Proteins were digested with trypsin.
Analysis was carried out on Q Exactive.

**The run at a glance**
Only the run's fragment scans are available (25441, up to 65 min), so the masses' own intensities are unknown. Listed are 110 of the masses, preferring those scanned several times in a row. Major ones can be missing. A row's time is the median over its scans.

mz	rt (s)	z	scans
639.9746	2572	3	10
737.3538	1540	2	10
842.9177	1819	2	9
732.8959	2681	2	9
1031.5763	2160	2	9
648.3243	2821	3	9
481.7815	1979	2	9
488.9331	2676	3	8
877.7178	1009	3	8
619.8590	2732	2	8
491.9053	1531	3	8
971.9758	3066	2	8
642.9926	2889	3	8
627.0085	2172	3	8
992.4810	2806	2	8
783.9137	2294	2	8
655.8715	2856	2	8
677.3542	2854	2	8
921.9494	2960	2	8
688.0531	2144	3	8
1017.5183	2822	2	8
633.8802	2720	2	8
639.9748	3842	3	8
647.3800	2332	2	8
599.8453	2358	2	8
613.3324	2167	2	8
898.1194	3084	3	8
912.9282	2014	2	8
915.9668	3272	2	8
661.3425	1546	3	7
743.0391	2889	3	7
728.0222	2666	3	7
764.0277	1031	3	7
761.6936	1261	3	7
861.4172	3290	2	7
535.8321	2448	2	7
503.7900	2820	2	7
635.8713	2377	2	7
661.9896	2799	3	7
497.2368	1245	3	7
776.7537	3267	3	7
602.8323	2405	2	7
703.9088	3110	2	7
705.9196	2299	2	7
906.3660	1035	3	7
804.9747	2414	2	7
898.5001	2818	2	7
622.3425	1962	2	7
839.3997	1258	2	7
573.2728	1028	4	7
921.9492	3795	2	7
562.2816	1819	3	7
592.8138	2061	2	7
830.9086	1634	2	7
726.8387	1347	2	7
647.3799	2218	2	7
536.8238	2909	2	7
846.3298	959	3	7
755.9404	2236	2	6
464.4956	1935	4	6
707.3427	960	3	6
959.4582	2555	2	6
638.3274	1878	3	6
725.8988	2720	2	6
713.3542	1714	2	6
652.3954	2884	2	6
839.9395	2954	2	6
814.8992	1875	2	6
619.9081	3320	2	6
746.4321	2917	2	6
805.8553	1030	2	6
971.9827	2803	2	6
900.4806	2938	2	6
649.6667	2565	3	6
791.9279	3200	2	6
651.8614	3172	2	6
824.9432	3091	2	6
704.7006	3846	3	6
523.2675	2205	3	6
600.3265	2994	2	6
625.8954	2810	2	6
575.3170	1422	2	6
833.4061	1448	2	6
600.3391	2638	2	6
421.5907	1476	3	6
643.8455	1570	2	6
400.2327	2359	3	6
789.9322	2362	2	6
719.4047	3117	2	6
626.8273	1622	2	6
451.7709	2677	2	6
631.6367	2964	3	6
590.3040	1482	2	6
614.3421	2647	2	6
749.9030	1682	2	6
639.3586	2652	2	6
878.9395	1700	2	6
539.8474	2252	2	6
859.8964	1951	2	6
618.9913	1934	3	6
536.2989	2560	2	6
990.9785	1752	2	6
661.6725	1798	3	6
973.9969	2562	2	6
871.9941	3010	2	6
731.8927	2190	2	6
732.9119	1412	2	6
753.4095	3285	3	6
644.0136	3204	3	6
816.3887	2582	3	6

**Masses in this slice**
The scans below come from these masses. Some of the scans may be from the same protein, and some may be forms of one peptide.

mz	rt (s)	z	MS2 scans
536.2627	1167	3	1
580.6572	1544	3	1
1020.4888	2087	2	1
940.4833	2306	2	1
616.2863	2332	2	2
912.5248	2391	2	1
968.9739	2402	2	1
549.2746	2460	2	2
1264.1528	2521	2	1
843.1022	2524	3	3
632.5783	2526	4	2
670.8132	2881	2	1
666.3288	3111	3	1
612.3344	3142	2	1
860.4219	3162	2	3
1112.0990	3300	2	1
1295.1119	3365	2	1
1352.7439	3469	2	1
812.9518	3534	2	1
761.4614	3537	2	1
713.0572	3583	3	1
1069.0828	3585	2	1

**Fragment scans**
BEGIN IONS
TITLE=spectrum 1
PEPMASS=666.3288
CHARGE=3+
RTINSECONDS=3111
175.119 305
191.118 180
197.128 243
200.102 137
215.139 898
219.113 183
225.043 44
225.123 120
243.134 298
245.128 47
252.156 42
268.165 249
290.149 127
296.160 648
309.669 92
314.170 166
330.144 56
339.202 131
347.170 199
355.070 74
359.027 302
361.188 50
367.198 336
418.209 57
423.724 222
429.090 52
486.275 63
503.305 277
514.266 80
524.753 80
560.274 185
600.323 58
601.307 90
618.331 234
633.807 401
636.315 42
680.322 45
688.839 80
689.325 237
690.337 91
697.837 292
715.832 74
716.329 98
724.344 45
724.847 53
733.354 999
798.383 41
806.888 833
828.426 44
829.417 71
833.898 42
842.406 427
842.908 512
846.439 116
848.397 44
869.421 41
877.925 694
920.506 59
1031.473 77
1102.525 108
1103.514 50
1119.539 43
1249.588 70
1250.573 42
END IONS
Assigned peaks: {"175.119": "y1", "191.118": "AF-CO internal", "200.102": "AQ internal", "215.139": "a2", "219.113": "AF internal", "225.123": "b2-H2O", "243.134": "b2", "252.156": "y4++", "290.149": "AAF internal", "296.160": "b3-H2O", "309.669": "y5++", "314.170": "b3", "347.170": "FAQ internal", "361.188": "AAFA internal", "367.198": "b4-H2O", "418.209": "AFAQ internal", "423.724": "y7++", "486.275": "y4-NH3", "503.305": "y4", "514.266": "b5-H2O", "524.753": "y9++", "560.274": "y10++", "600.323": "y5-H2O", "601.307": "y5-NH3", "618.331": "y5", "633.807": "y11++", "689.325": "y12-NH3++", "697.837": "y12++", "716.329": "y6-NH3", "724.344": "y13-H2O++", "724.847": "y13-NH3++", "733.354": "y6", "806.888": "y14++", "828.426": "y7-H2O", "829.417": "y7-NH3", "833.898": "y15-NH3++", "842.406": "y15++", "842.908": "y15++ 13C", "846.439": "y7", "877.925": "y16++", "1031.473": "y9-NH3", "1119.539": "y10", "1249.588": "y11-NH3"}
Ranked matches:
  ELAAFAQFASDLDDATRR, 0.99

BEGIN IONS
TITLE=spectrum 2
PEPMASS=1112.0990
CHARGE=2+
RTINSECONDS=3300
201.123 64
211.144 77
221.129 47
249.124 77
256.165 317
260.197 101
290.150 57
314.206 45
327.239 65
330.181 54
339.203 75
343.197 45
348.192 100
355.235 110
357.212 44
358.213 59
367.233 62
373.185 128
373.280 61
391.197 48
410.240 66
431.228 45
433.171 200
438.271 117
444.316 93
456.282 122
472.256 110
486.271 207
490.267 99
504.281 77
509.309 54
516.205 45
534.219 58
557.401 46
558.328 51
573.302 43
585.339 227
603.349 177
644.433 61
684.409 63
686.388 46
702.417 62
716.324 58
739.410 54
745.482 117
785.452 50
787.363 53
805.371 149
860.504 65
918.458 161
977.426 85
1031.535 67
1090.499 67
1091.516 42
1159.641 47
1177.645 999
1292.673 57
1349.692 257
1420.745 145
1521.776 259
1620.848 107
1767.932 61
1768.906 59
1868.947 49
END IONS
Assigned peaks: {"201.123": "VT internal", "221.129": "TF-CO internal", "249.124": "TF internal", "256.165": "b3", "260.197": "y2", "314.206": "LVT internal", "327.239": "a4", "330.181": "VTF-H2O internal", "348.192": "VTF internal", "355.235": "b4", "373.280": "y3", "433.171": "DPGY internal", "438.271": "b5-H2O", "444.316": "y4", "456.282": "b5", "534.219": "PGYDT internal", "557.401": "y5", "585.339": "b6-H2O", "603.349": "b6", "644.433": "y6", "684.409": "b7-H2O", "702.417": "b7", "745.482": "y7", "785.452": "b8-H2O", "860.504": "y8", "1159.641": "y11-H2O", "1177.645": "y11", "1292.673": "y12", "1349.692": "y13", "1521.776": "y15", "1620.848": "y16", "1868.947": "y18"}
Ranked matches:
  AALVTFVTAGDPGYDTSLAILK, 0.99

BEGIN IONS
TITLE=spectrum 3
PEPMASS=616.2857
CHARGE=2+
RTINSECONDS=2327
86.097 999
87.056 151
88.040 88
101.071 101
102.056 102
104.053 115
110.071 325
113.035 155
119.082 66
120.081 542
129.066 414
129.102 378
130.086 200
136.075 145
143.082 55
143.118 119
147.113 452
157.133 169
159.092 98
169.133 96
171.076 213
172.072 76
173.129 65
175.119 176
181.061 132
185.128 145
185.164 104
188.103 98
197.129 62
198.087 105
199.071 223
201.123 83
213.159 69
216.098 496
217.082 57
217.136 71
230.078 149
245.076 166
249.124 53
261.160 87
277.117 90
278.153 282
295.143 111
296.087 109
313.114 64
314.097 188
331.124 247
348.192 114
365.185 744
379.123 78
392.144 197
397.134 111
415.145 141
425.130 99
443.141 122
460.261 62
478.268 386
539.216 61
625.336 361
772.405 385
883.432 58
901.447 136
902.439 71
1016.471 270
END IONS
Assigned peaks: {"86.097": "imm. L/I", "87.056": "imm. N", "88.040": "imm. D", "102.056": "imm. E", "104.053": "imm. M", "120.081": "imm. F", "129.102": "y1-H2O", "130.086": "y1-NH3", "147.113": "y1", "173.129": "LS-CO internal", "188.103": "a2", "198.087": "b2-H2O", "199.071": "b2-NH3", "201.123": "LS internal", "216.098": "b2", "217.082": "DE-CO internal", "230.078": "ND internal", "245.076": "DE internal", "249.124": "EF-CO internal", "261.160": "FL internal", "277.117": "EF internal", "278.153": "y2", "295.143": "FF internal", "313.114": "b3-H2O", "314.097": "b3-NH3", "331.124": "b3", "348.192": "FLS internal", "365.185": "y3", "392.144": "DEF internal", "443.141": "b4-NH3", "460.261": "y4-H2O", "478.268": "y4", "539.216": "DEFF internal", "625.336": "y5", "772.405": "y6", "883.432": "y7-H2O", "901.447": "y7", "1016.471": "y8"}
Ranked matches:
  TNDEFFLSMK, 0.99

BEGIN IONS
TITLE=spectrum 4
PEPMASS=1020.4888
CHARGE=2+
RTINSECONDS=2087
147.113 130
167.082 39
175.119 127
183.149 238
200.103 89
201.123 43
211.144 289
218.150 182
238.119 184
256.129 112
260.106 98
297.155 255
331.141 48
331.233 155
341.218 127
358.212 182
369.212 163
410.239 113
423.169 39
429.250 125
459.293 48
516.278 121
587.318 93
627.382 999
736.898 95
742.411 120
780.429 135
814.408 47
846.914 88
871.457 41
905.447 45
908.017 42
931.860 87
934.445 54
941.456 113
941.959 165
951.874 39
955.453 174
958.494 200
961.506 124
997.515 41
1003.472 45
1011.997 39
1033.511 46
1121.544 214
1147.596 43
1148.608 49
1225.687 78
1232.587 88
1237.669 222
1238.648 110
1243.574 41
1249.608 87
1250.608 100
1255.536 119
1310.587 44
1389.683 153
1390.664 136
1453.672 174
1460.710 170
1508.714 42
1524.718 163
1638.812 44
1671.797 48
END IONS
Assigned peaks: {"147.113": "y1", "183.149": "PL-CO internal", "200.103": "AQ internal", "201.123": "y2-NH3", "211.144": "PL internal", "218.150": "y2", "238.119": "b3-H2O", "256.129": "b3", "297.155": "PAQ internal", "331.233": "y3", "341.218": "a4", "358.212": "PLF internal", "369.212": "b4", "410.239": "PAQI internal", "423.169": "FAGM(ox) internal", "429.250": "PLFA internal", "459.293": "y4", "516.278": "b5", "587.318": "b6", "627.382": "y6", "742.411": "y7", "871.457": "y8", "941.456": "y17++", "941.959": "y17++ 13C", "958.494": "y9", "1121.544": "y10", "1232.587": "y11-NH3", "1249.608": "y11", "1250.608": "y11 13C", "1453.672": "y13", "1460.710": "y14-CH4SO", "1524.718": "y14"}
Ranked matches:
  ASPLFAGM(ox)QYSEDPAQIAK, 0.99

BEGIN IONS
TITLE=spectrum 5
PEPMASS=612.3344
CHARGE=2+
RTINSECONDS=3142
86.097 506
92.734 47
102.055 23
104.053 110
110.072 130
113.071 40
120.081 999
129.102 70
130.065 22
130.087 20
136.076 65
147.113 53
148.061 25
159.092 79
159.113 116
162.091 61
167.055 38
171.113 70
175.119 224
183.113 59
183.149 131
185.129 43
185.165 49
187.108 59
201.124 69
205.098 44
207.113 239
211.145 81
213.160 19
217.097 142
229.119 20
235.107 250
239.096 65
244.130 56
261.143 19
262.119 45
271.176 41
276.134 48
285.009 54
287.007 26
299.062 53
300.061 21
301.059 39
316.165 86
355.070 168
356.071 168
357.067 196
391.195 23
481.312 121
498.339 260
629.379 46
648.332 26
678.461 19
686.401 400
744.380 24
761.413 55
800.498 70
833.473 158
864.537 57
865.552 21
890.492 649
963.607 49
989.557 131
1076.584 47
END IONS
Assigned peaks: {"86.097": "imm. L/I", "104.053": "imm. M", "120.081": "imm. F", "159.113": "SV-CO internal", "175.119": "y1", "183.149": "PL-CO internal", "187.108": "SV internal", "205.098": "GF internal", "207.113": "a2", "211.145": "PL internal", "217.097": "b2-H2O", "235.107": "b2", "244.130": "SVG internal", "262.119": "GFG internal", "271.176": "y2-NH3", "316.165": "b3-H2O", "391.195": "b4", "481.312": "y4-NH3", "498.339": "y4", "629.379": "y5", "686.401": "y6", "833.473": "y7", "890.492": "y8", "989.557": "y9", "1076.584": "y10"}
Ranked matches:
  FSVGFGMPLLR, 0.99

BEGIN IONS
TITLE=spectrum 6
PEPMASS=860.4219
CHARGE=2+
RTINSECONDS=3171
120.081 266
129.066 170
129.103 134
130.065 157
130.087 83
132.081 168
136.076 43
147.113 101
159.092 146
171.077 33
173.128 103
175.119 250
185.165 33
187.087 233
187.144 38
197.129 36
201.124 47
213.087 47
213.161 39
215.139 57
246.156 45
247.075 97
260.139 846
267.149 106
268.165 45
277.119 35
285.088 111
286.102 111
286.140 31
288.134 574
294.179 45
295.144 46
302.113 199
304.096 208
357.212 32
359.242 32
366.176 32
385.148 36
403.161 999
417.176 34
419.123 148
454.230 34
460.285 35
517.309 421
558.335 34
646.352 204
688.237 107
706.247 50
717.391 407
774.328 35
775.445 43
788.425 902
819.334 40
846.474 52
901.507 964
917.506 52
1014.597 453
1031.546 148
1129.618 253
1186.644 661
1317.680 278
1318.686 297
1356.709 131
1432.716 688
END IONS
Assigned peaks: {"159.092": "imm. W", "175.119": "y1", "187.144": "TL-CO internal", "197.129": "TL-H2O internal", "215.139": "TL internal", "246.156": "y2", "247.075": "DM internal", "260.139": "a2", "286.140": "GDI internal", "288.134": "b2", "302.113": "WD internal", "304.096": "DMG internal", "359.242": "y3", "385.148": "b3-H2O", "403.161": "b3", "417.176": "MGDI internal", "419.123": "DMGD internal", "460.285": "y4", "517.309": "y5", "646.352": "y6", "688.237": "b6-H2O", "706.247": "b6", "717.391": "y7", "788.425": "y8", "819.334": "b7", "901.507": "y9", "1014.597": "y10", "1129.618": "y11", "1186.644": "y12", "1317.680": "y13", "1318.686": "y13 13C", "1432.716": "y14"}
Ranked matches:
  TWDMGDIIAAEGTLAR, 0.99

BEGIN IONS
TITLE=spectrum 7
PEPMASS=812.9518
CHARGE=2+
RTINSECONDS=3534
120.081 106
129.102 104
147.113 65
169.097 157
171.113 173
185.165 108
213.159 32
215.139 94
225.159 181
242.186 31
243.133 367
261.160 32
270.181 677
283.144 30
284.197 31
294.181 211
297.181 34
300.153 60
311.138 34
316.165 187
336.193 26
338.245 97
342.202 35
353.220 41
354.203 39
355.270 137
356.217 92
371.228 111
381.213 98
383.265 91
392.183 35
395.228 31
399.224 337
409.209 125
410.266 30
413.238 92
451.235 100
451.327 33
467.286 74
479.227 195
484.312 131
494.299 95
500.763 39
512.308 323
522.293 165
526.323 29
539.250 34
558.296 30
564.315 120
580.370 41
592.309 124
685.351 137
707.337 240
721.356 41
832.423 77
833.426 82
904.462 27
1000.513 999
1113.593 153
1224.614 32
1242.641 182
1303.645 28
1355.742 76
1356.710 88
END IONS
Assigned peaks: {"120.081": "imm. F", "129.102": "y1-H2O", "147.113": "y1", "169.097": "PA internal", "171.113": "b2", "185.165": "VI-CO internal", "213.159": "VI internal", "215.139": "IE-CO internal", "242.186": "a3", "243.133": "IE internal", "270.181": "b3", "283.144": "FY-CO internal", "294.181": "y2", "311.138": "FY internal", "316.165": "PAF internal", "342.202": "VIE internal", "355.270": "a4", "356.217": "IEI internal", "383.265": "b4", "392.183": "y3-NH3", "399.224": "GVIE internal", "409.209": "y3", "479.227": "PAFY internal", "484.312": "a5", "494.299": "b5-H2O", "500.763": "y8++", "512.308": "b5", "522.293": "y4", "539.250": "FYLD internal", "592.309": "PAFYL internal", "685.351": "y5", "707.337": "PAFYLD internal", "832.423": "y6", "833.426": "y6 13C", "1000.513": "y8", "1113.593": "y9", "1242.641": "y10"}
Ranked matches:
  LGVIEIPAFYLDFK, 0.99

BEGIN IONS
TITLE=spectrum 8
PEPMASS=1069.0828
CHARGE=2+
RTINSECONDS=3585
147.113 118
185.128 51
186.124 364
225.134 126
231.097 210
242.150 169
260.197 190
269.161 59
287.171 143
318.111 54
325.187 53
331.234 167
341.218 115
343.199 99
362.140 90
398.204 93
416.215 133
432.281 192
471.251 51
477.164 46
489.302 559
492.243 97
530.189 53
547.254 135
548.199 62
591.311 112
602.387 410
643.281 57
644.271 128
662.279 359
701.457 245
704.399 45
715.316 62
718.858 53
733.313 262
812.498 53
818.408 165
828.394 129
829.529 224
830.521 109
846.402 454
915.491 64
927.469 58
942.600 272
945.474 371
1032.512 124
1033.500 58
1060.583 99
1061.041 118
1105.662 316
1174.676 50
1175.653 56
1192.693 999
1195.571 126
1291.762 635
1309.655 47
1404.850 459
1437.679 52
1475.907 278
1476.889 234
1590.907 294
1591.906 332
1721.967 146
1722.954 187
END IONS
Assigned peaks: {"147.113": "y1", "185.128": "AL internal", "186.124": "b2", "231.097": "TE internal", "242.150": "LQ internal", "260.197": "y2", "269.161": "b3-H2O", "287.171": "b3", "318.111": "MDA internal", "331.234": "y3", "341.218": "LQV internal", "343.199": "LGTA internal", "362.140": "TEM internal", "398.204": "b4-H2O", "416.215": "b4", "432.281": "y4", "477.164": "TEMD internal", "489.302": "y5", "492.243": "SYLQ internal", "547.254": "b5", "602.387": "y6", "644.271": "b6-H2O", "662.279": "b6", "701.457": "y7", "715.316": "b7-H2O", "718.858": "b13++", "733.313": "b7", "812.498": "y8-NH3", "818.408": "a8", "828.394": "b8-H2O", "846.402": "b8", "927.469": "b9-H2O", "942.600": "y9", "945.474": "b9", "1032.512": "b10", "1060.583": "parent-NH3++", "1105.662": "y10", "1174.676": "y11-H2O", "1175.653": "y11-NH3", "1192.693": "y11", "1195.571": "b11", "1291.762": "y12", "1404.850": "y13", "1590.907": "y15", "1591.906": "y15 13C", "1721.967": "y16"}
Ranked matches:
  GKTEMDALVSYLQVLGTAIK, 0.99

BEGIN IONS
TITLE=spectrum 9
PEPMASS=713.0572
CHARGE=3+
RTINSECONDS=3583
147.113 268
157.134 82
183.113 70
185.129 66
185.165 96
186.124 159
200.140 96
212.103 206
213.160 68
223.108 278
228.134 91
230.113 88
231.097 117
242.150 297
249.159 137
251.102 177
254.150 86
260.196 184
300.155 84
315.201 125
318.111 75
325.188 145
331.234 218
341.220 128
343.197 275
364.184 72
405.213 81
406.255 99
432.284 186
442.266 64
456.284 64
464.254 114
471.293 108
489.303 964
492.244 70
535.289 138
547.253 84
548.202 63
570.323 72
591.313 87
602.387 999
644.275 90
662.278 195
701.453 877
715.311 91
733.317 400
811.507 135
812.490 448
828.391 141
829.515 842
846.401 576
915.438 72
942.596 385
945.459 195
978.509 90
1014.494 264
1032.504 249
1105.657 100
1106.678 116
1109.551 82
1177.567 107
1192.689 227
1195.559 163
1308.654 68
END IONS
The same neutral mass as scan 8, at another charge and at about the same time. Recurring here: that scan's y3, y4, y5, y6, y7, y9, y10 and y11.
Assigned peaks: {"147.113": "y1", "157.134": "AL-CO internal", "185.129": "AL internal", "185.165": "LV-CO internal", "186.124": "b2", "200.140": "QV-CO internal", "212.103": "GTA-H2O internal", "213.160": "LV internal", "223.108": "SY-CO internal", "228.134": "QV internal", "230.113": "GTA internal", "231.097": "TE internal", "242.150": "LQ internal", "251.102": "SY internal", "260.196": "y2", "300.155": "DAL internal", "318.111": "MDA internal", "331.234": "y3", "341.220": "LQV internal", "343.197": "LGTA internal", "364.184": "SYL internal", "405.213": "YLQ internal", "406.255": "y8-H2O++", "432.284": "y4", "471.293": "y5-H2O", "489.303": "y5", "492.244": "SYLQ internal", "547.253": "b5", "602.387": "y6", "644.275": "b6-H2O", "662.278": "b6", "701.453": "y7", "715.311": "b7-H2O", "733.317": "b7", "811.507": "y8-H2O", "812.490": "y8-NH3", "828.391": "b8-H2O", "829.515": "y8", "846.401": "b8", "942.596": "y9", "945.459": "b9", "1014.494": "b10-H2O", "1032.504": "b10", "1105.657": "y10", "1192.689": "y11", "1195.559": "b11", "1308.654": "b12"}
Ranked matches:
  GKTEMDALVSYLQVLGTAIK, 0.99

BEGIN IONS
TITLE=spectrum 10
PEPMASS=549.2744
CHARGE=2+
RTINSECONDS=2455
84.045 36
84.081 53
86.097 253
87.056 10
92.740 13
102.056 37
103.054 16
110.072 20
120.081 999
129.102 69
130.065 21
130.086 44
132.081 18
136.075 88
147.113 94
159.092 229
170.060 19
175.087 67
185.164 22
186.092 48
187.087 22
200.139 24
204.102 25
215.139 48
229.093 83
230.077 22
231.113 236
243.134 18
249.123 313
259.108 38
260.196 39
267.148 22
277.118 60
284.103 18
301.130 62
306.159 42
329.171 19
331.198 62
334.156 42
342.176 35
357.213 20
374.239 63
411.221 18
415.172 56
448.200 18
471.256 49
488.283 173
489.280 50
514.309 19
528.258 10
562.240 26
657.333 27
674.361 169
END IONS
Assigned peaks: {"84.045": "imm. E-H2O", "84.081": "imm. K-NH3", "86.097": "imm. L/I", "87.056": "imm. N", "102.056": "a1", "120.081": "imm. F", "129.102": "y1-H2O", "130.086": "y1-NH3", "147.113": "y1", "159.092": "imm. W", "229.093": "NN internal", "249.123": "a2", "259.108": "b2-H2O", "260.196": "y2", "277.118": "b2", "301.130": "WN internal", "306.159": "FW-CO internal", "329.171": "y5-NH3++", "334.156": "FW internal", "342.176": "NNI internal", "357.213": "y3-NH3", "374.239": "y3", "411.221": "y6++", "415.172": "WNN internal", "448.200": "FWN internal", "471.256": "y4-NH3", "488.283": "y4", "528.258": "WNNI internal", "562.240": "FWNN internal", "657.333": "y5-NH3", "674.361": "y5"}
Ranked matches:
  EFFWNNIK, 0.99

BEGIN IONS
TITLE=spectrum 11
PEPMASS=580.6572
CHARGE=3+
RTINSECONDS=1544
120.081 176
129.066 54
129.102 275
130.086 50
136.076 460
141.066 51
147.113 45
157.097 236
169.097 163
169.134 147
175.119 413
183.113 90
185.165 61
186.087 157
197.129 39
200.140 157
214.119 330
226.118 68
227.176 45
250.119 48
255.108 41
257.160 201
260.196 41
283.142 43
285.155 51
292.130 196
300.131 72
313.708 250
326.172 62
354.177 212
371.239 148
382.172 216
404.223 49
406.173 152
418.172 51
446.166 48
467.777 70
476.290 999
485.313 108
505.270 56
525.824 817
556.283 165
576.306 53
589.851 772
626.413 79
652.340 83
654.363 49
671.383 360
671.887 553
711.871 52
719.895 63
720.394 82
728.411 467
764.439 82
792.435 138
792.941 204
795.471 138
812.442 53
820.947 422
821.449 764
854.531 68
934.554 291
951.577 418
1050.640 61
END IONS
Assigned peaks: {"129.066": "GA internal", "129.102": "a2", "136.076": "imm. Y", "157.097": "b2", "169.134": "VP-CO internal", "175.119": "y1", "186.087": "AN internal", "197.129": "VP internal", "214.119": "b3", "257.160": "y2-NH3", "285.155": "b4", "292.130": "YQ internal", "300.131": "GGAN internal", "313.708": "y5++", "326.172": "PVE internal", "371.239": "y3", "382.172": "b5-NH3", "406.173": "NYQ internal", "467.777": "y8-NH3++", "476.290": "y8++", "525.824": "y9++", "589.851": "y10++", "626.413": "y5", "671.383": "y11++", "671.887": "y11++ 13C", "719.895": "y12-NH3++", "720.394": "y12-NH3++ 13C", "728.411": "y12++", "792.435": "y14++", "792.941": "y14++ 13C", "820.947": "y15++", "821.449": "y15++ 13C", "934.554": "y8-NH3", "951.577": "y8", "1050.640": "y9"}
Ranked matches:
  VGGANYQVPVEVRPVR, 0.99

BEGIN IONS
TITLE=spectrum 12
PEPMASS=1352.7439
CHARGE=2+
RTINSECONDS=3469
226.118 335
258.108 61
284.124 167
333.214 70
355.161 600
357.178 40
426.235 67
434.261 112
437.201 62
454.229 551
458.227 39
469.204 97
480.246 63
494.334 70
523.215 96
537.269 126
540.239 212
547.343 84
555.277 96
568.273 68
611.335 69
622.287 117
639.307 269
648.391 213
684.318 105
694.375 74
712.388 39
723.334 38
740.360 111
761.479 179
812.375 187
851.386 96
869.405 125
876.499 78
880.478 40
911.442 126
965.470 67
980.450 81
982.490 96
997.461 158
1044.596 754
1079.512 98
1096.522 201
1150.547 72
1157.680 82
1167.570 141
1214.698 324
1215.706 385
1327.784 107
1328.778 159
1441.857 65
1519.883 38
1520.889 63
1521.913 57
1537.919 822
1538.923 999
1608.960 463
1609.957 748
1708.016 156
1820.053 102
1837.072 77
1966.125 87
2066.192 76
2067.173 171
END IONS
Assigned peaks: {"226.118": "PQ internal", "258.108": "QE internal", "284.124": "PAD internal", "333.214": "y3", "355.161": "PQE internal", "357.178": "QEV internal", "434.261": "y4", "454.229": "PQEV internal", "458.227": "QEVT internal", "469.204": "NPQE internal", "494.334": "PLLGL internal", "523.215": "b5-NH3", "540.239": "b5", "547.343": "y5", "555.277": "PQEVT internal", "622.287": "b6-NH3", "639.307": "b6", "648.391": "y6", "684.318": "PQEVTE internal", "723.334": "b7-NH3", "740.360": "b7", "761.479": "y7", "851.386": "b8-H2O", "869.405": "b8", "876.499": "y8", "997.461": "b9", "1044.596": "y10", "1079.512": "b10-NH3", "1096.522": "b10", "1150.547": "b11-NH3", "1157.680": "y11", "1167.570": "b11", "1214.698": "y12", "1215.706": "y12 13C", "1327.784": "y13", "1328.778": "y13 13C", "1520.889": "y15-NH3", "1537.919": "y15", "1538.923": "y15 13C", "1608.960": "y16", "1609.957": "y16 13C", "1708.016": "y17", "2066.192": "y20"}
Ranked matches:
  ANPQEVTEQVAPLLGLPADITLTSVK, 0.99

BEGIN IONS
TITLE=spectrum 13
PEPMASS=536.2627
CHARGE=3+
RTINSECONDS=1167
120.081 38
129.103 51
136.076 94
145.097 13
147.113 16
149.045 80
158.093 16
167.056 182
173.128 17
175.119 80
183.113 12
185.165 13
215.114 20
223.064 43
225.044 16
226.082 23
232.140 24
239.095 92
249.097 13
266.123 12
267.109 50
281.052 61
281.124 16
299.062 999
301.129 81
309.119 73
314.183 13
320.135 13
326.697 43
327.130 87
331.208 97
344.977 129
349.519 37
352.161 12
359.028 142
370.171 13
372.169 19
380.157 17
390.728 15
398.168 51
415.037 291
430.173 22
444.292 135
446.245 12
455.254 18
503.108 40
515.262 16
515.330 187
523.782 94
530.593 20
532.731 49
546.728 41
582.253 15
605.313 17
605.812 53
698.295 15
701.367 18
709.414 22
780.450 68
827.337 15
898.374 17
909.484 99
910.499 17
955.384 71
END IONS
Assigned peaks: {"136.076": "imm. Y", "158.093": "y1-NH3", "175.119": "y1", "215.114": "y2-NH3", "226.082": "b2", "232.140": "y2", "266.123": "AGH internal", "309.119": "b3-H2O", "314.183": "y3-NH3", "326.697": "y6++", "327.130": "b3", "331.208": "y3", "370.171": "a4", "372.169": "AYH internal", "380.157": "b4-H2O", "390.728": "y8++", "398.168": "b4", "430.173": "YHE internal", "444.292": "y4", "446.245": "y9-H2O++", "455.254": "y9++", "515.262": "y10-NH3++", "515.330": "y5", "523.782": "y10++", "530.593": "parent-NH3+++", "546.728": "b10++", "582.253": "b11++", "605.313": "y11++", "698.295": "b6", "709.414": "y7", "780.450": "y8", "827.337": "b7", "898.374": "b8", "909.484": "y9", "955.384": "b9"}
Ranked matches:
  (pyro)-QNTAYHEAGHAIVGR, 0.99

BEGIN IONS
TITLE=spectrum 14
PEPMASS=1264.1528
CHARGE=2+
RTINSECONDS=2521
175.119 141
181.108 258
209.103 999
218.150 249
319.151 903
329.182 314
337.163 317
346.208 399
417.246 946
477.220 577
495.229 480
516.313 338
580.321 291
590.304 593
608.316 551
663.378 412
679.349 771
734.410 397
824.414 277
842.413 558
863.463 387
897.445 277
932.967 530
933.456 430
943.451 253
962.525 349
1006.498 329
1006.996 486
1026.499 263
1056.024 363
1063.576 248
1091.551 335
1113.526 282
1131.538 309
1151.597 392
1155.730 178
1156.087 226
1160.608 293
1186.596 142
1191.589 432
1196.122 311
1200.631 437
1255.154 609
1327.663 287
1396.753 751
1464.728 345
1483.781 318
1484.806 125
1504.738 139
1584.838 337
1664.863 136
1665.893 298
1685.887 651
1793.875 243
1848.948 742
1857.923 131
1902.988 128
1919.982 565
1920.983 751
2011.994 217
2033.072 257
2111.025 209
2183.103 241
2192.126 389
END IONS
Assigned peaks: {"181.108": "a2", "209.103": "b2", "218.150": "y2", "319.151": "b3-H2O", "329.182": "y3-NH3", "337.163": "b3", "346.208": "y3", "417.246": "y4", "477.220": "b5-H2O", "495.229": "b5", "516.313": "y5", "580.321": "a6", "590.304": "b6-H2O", "608.316": "b6", "663.378": "y6", "679.349": "b7", "734.410": "y7", "824.414": "b8-H2O", "842.413": "b8", "863.463": "y8", "897.445": "b17++", "932.967": "b18++", "943.451": "b9", "962.525": "y9", "1006.498": "b19++", "1006.996": "b19++ 13C", "1026.499": "b10-H2O", "1056.024": "b20++", "1063.576": "y10", "1091.551": "b21++", "1113.526": "b11-H2O", "1131.538": "b11", "1151.597": "y22-NH3++", "1186.596": "y23-H2O++", "1200.631": "y11", "1255.154": "parent-H2O++", "1327.663": "b13", "1396.753": "y13", "1464.728": "b14", "1483.781": "y14", "1584.838": "y15", "1685.887": "y16", "1793.875": "b17", "1848.948": "y17", "1919.982": "y18", "1920.983": "y18 13C", "2011.994": "b19", "2033.072": "y19", "2111.025": "b20"}
Ranked matches:
  HAQGTIAYTTSPVHTVEAFVAQAK, 0.99

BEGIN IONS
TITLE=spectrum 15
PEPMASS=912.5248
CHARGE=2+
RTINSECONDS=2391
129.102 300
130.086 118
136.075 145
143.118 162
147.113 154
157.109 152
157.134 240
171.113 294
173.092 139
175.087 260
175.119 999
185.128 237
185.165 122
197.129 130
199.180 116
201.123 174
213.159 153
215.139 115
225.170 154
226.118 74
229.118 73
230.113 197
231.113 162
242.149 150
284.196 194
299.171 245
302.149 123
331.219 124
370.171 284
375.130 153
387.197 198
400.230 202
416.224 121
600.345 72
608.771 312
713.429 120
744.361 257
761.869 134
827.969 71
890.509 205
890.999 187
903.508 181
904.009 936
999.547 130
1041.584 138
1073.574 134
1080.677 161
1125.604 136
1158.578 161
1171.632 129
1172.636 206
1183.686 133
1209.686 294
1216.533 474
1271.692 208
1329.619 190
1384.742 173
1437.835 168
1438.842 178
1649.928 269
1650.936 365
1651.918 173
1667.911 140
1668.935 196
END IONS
Assigned peaks: {"157.109": "y1-H2O", "175.119": "y1", "284.196": "LAV internal", "370.171": "y3-NH3", "387.197": "y3", "744.361": "y6", "903.508": "parent-H2O++", "904.009": "parent-NH3++", "1080.677": "b10", "1158.578": "y10", "1384.742": "y12", "1437.835": "b13", "1438.842": "b13 13C", "1649.928": "b15", "1650.936": "b15 13C", "1667.911": "y15"}
Ranked matches:
  RLAVLLTALETQQPDR, 0.90

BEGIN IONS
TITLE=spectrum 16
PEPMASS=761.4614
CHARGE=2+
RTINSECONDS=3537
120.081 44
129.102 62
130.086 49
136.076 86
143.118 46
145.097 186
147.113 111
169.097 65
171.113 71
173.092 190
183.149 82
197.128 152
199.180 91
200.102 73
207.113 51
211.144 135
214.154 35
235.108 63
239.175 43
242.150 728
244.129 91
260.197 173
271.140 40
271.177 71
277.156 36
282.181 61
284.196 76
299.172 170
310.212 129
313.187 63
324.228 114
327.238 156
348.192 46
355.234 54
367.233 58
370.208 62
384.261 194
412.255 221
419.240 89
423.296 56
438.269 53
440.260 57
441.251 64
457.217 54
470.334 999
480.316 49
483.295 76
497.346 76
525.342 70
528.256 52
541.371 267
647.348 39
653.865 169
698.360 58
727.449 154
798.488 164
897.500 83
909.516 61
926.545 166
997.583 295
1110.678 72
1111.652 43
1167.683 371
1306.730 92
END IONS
Assigned peaks: {"129.102": "y1-H2O", "130.086": "y1-NH3", "143.118": "GL-CO internal", "147.113": "y1", "169.097": "AP internal", "171.113": "GL internal", "183.149": "PL-CO internal", "200.102": "AQ internal", "211.144": "PL internal", "214.154": "a3", "242.150": "b3", "260.197": "y2", "271.140": "AQA internal", "282.181": "APL internal", "284.196": "GLI internal", "313.187": "LAQ internal", "324.228": "PLL internal", "327.238": "a4", "355.234": "b4", "370.208": "GLAQ internal", "384.261": "a5", "412.255": "b5", "457.217": "AQAW internal", "470.334": "y4", "497.346": "a6", "525.342": "b6", "541.371": "y5", "727.449": "y6", "798.488": "y7", "909.516": "y8-NH3", "926.545": "y8", "997.583": "y9", "1167.683": "y11"}
Ranked matches:
  AGLIGLAQAWAPLLK, 0.99

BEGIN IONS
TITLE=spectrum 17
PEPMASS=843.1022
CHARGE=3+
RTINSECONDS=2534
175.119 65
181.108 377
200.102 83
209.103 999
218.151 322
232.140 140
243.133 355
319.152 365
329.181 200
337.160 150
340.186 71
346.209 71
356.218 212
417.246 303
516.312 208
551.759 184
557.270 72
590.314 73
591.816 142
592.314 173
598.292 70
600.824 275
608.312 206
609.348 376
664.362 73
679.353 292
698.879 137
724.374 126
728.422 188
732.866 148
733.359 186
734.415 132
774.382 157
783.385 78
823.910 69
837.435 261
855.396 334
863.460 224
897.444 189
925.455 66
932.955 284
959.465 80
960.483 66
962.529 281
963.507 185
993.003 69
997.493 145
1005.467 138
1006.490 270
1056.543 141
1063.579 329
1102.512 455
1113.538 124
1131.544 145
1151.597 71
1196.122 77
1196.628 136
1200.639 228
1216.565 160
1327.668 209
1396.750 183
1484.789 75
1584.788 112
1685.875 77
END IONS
The same neutral mass as scan 14, at another charge and at about the same time. Recurring here: scan 14's y5, y7, y8, y9, y10, y11, y13 and y16.
Assigned peaks: {"181.108": "a2", "200.102": "AQ internal", "209.103": "b2", "218.151": "y2", "319.152": "b3-H2O", "329.181": "y3-NH3", "337.160": "b3", "340.186": "b7++", "346.209": "y3", "417.246": "y4", "516.312": "y5", "557.270": "b11-H2O++", "590.314": "b6-H2O", "591.816": "y11-H2O++", "592.314": "y11-NH3++", "600.824": "y11++", "608.312": "b6", "679.353": "b7", "698.879": "y13++", "732.866": "b14++", "734.415": "y7", "774.382": "b15-H2O++", "783.385": "b15++", "823.910": "b16-H2O++", "837.435": "parent-NH3+++", "863.460": "y8", "897.444": "b17++", "925.455": "b9-H2O", "932.955": "b18++", "960.483": "y18++", "962.529": "y9", "997.493": "b19-H2O++", "1006.490": "b19++", "1063.579": "y10", "1113.538": "b11-H2O", "1131.544": "b11", "1151.597": "y22-NH3++", "1200.639": "y11", "1327.668": "b13", "1396.750": "y13", "1685.875": "y16"}
Ranked matches:
  HAQGTIAYTTSPVHTVEAFVAQAK, 0.99

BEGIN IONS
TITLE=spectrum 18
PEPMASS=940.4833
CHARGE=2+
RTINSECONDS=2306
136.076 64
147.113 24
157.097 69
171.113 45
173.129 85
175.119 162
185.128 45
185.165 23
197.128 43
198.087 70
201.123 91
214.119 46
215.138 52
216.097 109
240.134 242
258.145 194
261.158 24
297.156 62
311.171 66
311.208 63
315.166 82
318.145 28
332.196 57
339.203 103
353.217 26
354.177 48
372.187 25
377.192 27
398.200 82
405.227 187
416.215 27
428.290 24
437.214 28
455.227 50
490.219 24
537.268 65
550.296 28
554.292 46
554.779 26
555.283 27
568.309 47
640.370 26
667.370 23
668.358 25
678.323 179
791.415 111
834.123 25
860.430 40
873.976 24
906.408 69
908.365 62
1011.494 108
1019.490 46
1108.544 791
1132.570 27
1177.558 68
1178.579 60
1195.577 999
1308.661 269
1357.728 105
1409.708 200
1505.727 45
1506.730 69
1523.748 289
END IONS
Assigned peaks: no assignments
Ranked matches: not identified

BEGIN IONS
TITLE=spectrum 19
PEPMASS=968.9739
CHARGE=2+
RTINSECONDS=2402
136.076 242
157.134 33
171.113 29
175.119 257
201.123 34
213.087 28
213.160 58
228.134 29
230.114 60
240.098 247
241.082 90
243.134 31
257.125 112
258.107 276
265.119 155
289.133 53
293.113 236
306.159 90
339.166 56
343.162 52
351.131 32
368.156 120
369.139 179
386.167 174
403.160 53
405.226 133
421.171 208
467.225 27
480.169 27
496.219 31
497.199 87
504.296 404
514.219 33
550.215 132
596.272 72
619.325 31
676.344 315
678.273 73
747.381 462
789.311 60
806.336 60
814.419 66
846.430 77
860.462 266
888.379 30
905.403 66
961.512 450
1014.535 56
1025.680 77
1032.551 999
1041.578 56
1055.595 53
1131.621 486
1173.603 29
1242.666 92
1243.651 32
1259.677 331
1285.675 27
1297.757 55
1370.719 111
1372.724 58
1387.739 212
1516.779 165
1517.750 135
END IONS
Assigned peaks: {"136.076": "imm. Y", "171.113": "VA internal", "175.119": "y1", "228.134": "QV internal", "230.114": "EQ-CO internal", "240.098": "EQ-H2O internal", "257.125": "QQ internal", "258.107": "EQ internal", "265.119": "a2", "289.133": "y2-NH3", "293.113": "b2", "306.159": "y2", "343.162": "AGDV internal", "368.156": "QEQ-H2O internal", "386.167": "QEQ internal", "403.160": "b3-H2O", "405.226": "y3", "421.171": "b3", "504.296": "y4", "550.215": "b4", "619.325": "y5", "676.344": "y6", "678.273": "b5", "747.381": "y7", "789.311": "b6-NH3", "806.336": "b6", "860.462": "y8", "888.379": "b7-NH3", "905.403": "b7", "961.512": "y9", "1014.535": "y10-H2O", "1032.551": "y10", "1131.621": "y11", "1259.677": "y12", "1370.719": "y13-NH3", "1387.739": "y13", "1516.779": "y14"}
Ranked matches:
  YEQEQQVATLAGDVVMR, 0.99

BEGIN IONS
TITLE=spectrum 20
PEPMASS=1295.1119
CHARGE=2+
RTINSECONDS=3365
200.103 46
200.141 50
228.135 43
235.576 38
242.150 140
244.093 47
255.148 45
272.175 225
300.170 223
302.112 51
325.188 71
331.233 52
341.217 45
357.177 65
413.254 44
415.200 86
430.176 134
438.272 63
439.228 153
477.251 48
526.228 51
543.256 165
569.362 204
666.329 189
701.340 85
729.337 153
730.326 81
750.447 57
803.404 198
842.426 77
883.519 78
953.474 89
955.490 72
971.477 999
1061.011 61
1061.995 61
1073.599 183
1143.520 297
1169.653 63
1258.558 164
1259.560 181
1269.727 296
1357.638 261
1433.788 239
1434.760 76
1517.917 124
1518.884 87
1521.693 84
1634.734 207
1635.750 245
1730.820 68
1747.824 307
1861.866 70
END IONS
Assigned peaks: {"200.141": "LN-CO internal", "228.135": "LN internal", "242.150": "LQ internal", "244.093": "QD internal", "272.175": "a2", "300.170": "b2", "302.112": "DW internal", "341.217": "ILN internal", "357.177": "LQD internal", "413.254": "WIL internal", "415.200": "DWI internal", "430.176": "QDW internal", "526.228": "b4-NH3", "543.256": "b4", "666.329": "y6", "701.340": "a5", "729.337": "b5", "803.404": "y7", "842.426": "b6", "953.474": "y9-H2O", "955.490": "b7", "971.477": "y9", "1143.520": "y11", "1258.558": "y12", "1259.560": "y12 13C", "1357.638": "y13", "1634.734": "y15", "1635.750": "y15 13C", "1730.820": "y16-NH3", "1747.824": "y16"}
Ranked matches:
  WLQDWILNYVDGDPAHSTETTK, 0.99

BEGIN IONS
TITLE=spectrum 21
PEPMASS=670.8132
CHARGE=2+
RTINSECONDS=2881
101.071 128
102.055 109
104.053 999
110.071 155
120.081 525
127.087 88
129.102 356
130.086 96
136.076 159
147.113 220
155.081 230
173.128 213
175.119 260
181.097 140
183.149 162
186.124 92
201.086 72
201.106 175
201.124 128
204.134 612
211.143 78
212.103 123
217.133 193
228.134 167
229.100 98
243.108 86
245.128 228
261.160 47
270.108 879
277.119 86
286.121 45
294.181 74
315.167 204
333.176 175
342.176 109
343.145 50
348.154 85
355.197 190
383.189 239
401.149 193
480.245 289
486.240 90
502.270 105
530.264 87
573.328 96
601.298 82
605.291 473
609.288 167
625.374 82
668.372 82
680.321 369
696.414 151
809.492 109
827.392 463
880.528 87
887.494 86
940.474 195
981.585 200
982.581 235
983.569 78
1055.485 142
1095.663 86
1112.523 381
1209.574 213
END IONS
Assigned peaks: {"102.055": "imm. E", "104.053": "imm. M", "120.081": "imm. F", "127.087": "PG-CO internal", "129.102": "y1-H2O", "130.086": "y1-NH3", "147.113": "y1", "155.081": "PG internal", "186.124": "y2-H2O", "201.086": "AE internal", "201.106": "a2", "204.134": "y2", "229.100": "b2", "261.160": "LF internal", "270.108": "PGD internal", "277.119": "EF internal", "286.121": "b3", "315.167": "y3-H2O", "333.176": "y3", "348.154": "FAE internal", "383.189": "PGDL internal", "401.149": "b4", "480.245": "y4", "530.264": "PGDLF internal", "601.298": "PGDLFA internal", "605.291": "y11++", "609.288": "y5", "680.321": "y6", "827.392": "y7", "940.474": "y8", "1112.523": "y10", "1209.574": "y11"}
Ranked matches:
  MPGDLFAEFEGK, 0.99
Probable second peptide in the scan: FPITAIASILHR (2+), giving y1 175.119, b2 245.128, y5 625.374, y6 696.414, y7 809.492, y8 880.528, y9 981.585

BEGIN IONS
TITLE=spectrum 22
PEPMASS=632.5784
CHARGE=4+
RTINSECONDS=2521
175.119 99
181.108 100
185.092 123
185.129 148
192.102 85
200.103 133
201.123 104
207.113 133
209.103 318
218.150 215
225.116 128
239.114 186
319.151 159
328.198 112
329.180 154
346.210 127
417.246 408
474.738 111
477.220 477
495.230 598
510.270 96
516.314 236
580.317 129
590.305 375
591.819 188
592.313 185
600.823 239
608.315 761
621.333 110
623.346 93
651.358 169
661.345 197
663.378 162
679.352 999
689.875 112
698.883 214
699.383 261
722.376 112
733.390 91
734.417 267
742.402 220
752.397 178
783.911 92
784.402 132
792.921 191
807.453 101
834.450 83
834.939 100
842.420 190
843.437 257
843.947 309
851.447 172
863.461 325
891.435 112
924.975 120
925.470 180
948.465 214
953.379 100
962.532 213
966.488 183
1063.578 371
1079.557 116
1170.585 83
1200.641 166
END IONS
The same neutral mass as scan 17, at another charge and at about the same time. Shared peaks include that scan's y5, y7, y8, y9, y10, y11, y11++ and y13++.
Assigned peaks: {"181.108": "a2", "185.092": "SP internal", "185.129": "IA internal", "200.103": "AQ internal", "201.123": "y2-NH3", "209.103": "b2", "218.150": "y2", "239.114": "b5-H2O++", "319.151": "b3-H2O", "328.198": "y3-H2O", "329.180": "y3-NH3", "346.210": "y3", "417.246": "y4", "477.220": "b5-H2O", "495.230": "b5", "516.314": "y5", "580.317": "a6", "590.305": "b6-H2O", "591.819": "y11-H2O++", "592.313": "y11-NH3++", "600.823": "y11++", "608.315": "b6", "651.358": "a7", "661.345": "b7-H2O", "663.378": "y6", "679.352": "b7", "689.875": "y13-H2O++", "698.883": "y13++", "699.383": "y13++ 13C", "733.390": "y14-H2O++", "734.417": "y7", "742.402": "y14++", "783.911": "y15-H2O++", "784.402": "y15-NH3++", "792.921": "y15++", "834.450": "y16-H2O++", "834.939": "y16-NH3++", "842.420": "b8", "843.437": "y16++", "863.461": "y8", "924.975": "y17++", "925.470": "y17++ 13C", "962.532": "y9", "1063.578": "y10", "1200.641": "y11"}
Ranked matches:
  HAQGTIAYTTSPVHTVEAFVAQAK, 0.99

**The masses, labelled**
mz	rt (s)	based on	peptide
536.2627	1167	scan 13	(pyro)-QNTAYHEAGHAIVGR
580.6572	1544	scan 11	VGGANYQVPVEVRPVR
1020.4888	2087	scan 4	ASPLFAGM(ox)QYSEDPAQIAK
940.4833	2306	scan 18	unknown
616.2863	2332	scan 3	TNDEFFLSMK
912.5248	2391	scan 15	RLAVLLTALETQQPDR
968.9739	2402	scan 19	YEQEQQVATLAGDVVMR
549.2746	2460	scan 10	EFFWNNIK
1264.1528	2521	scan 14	HAQGTIAYTTSPVHTVEAFVAQAK
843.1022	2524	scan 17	HAQGTIAYTTSPVHTVEAFVAQAK
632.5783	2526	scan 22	HAQGTIAYTTSPVHTVEAFVAQAK
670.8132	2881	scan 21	MPGDLFAEFEGK
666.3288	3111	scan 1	ELAAFAQFASDLDDATRR
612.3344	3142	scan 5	FSVGFGMPLLR
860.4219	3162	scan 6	TWDMGDIIAAEGTLAR
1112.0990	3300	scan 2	AALVTFVTAGDPGYDTSLAILK
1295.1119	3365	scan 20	WLQDWILNYVDGDPAHSTETTK
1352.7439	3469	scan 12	ANPQEVTEQVAPLLGLPADITLTSVK
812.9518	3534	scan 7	LGVIEIPAFYLDFK
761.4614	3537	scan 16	AGLIGLAQAWAPLLK
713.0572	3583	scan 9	GKTEMDALVSYLQVLGTAIK
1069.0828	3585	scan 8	GKTEMDALVSYLQVLGTAIK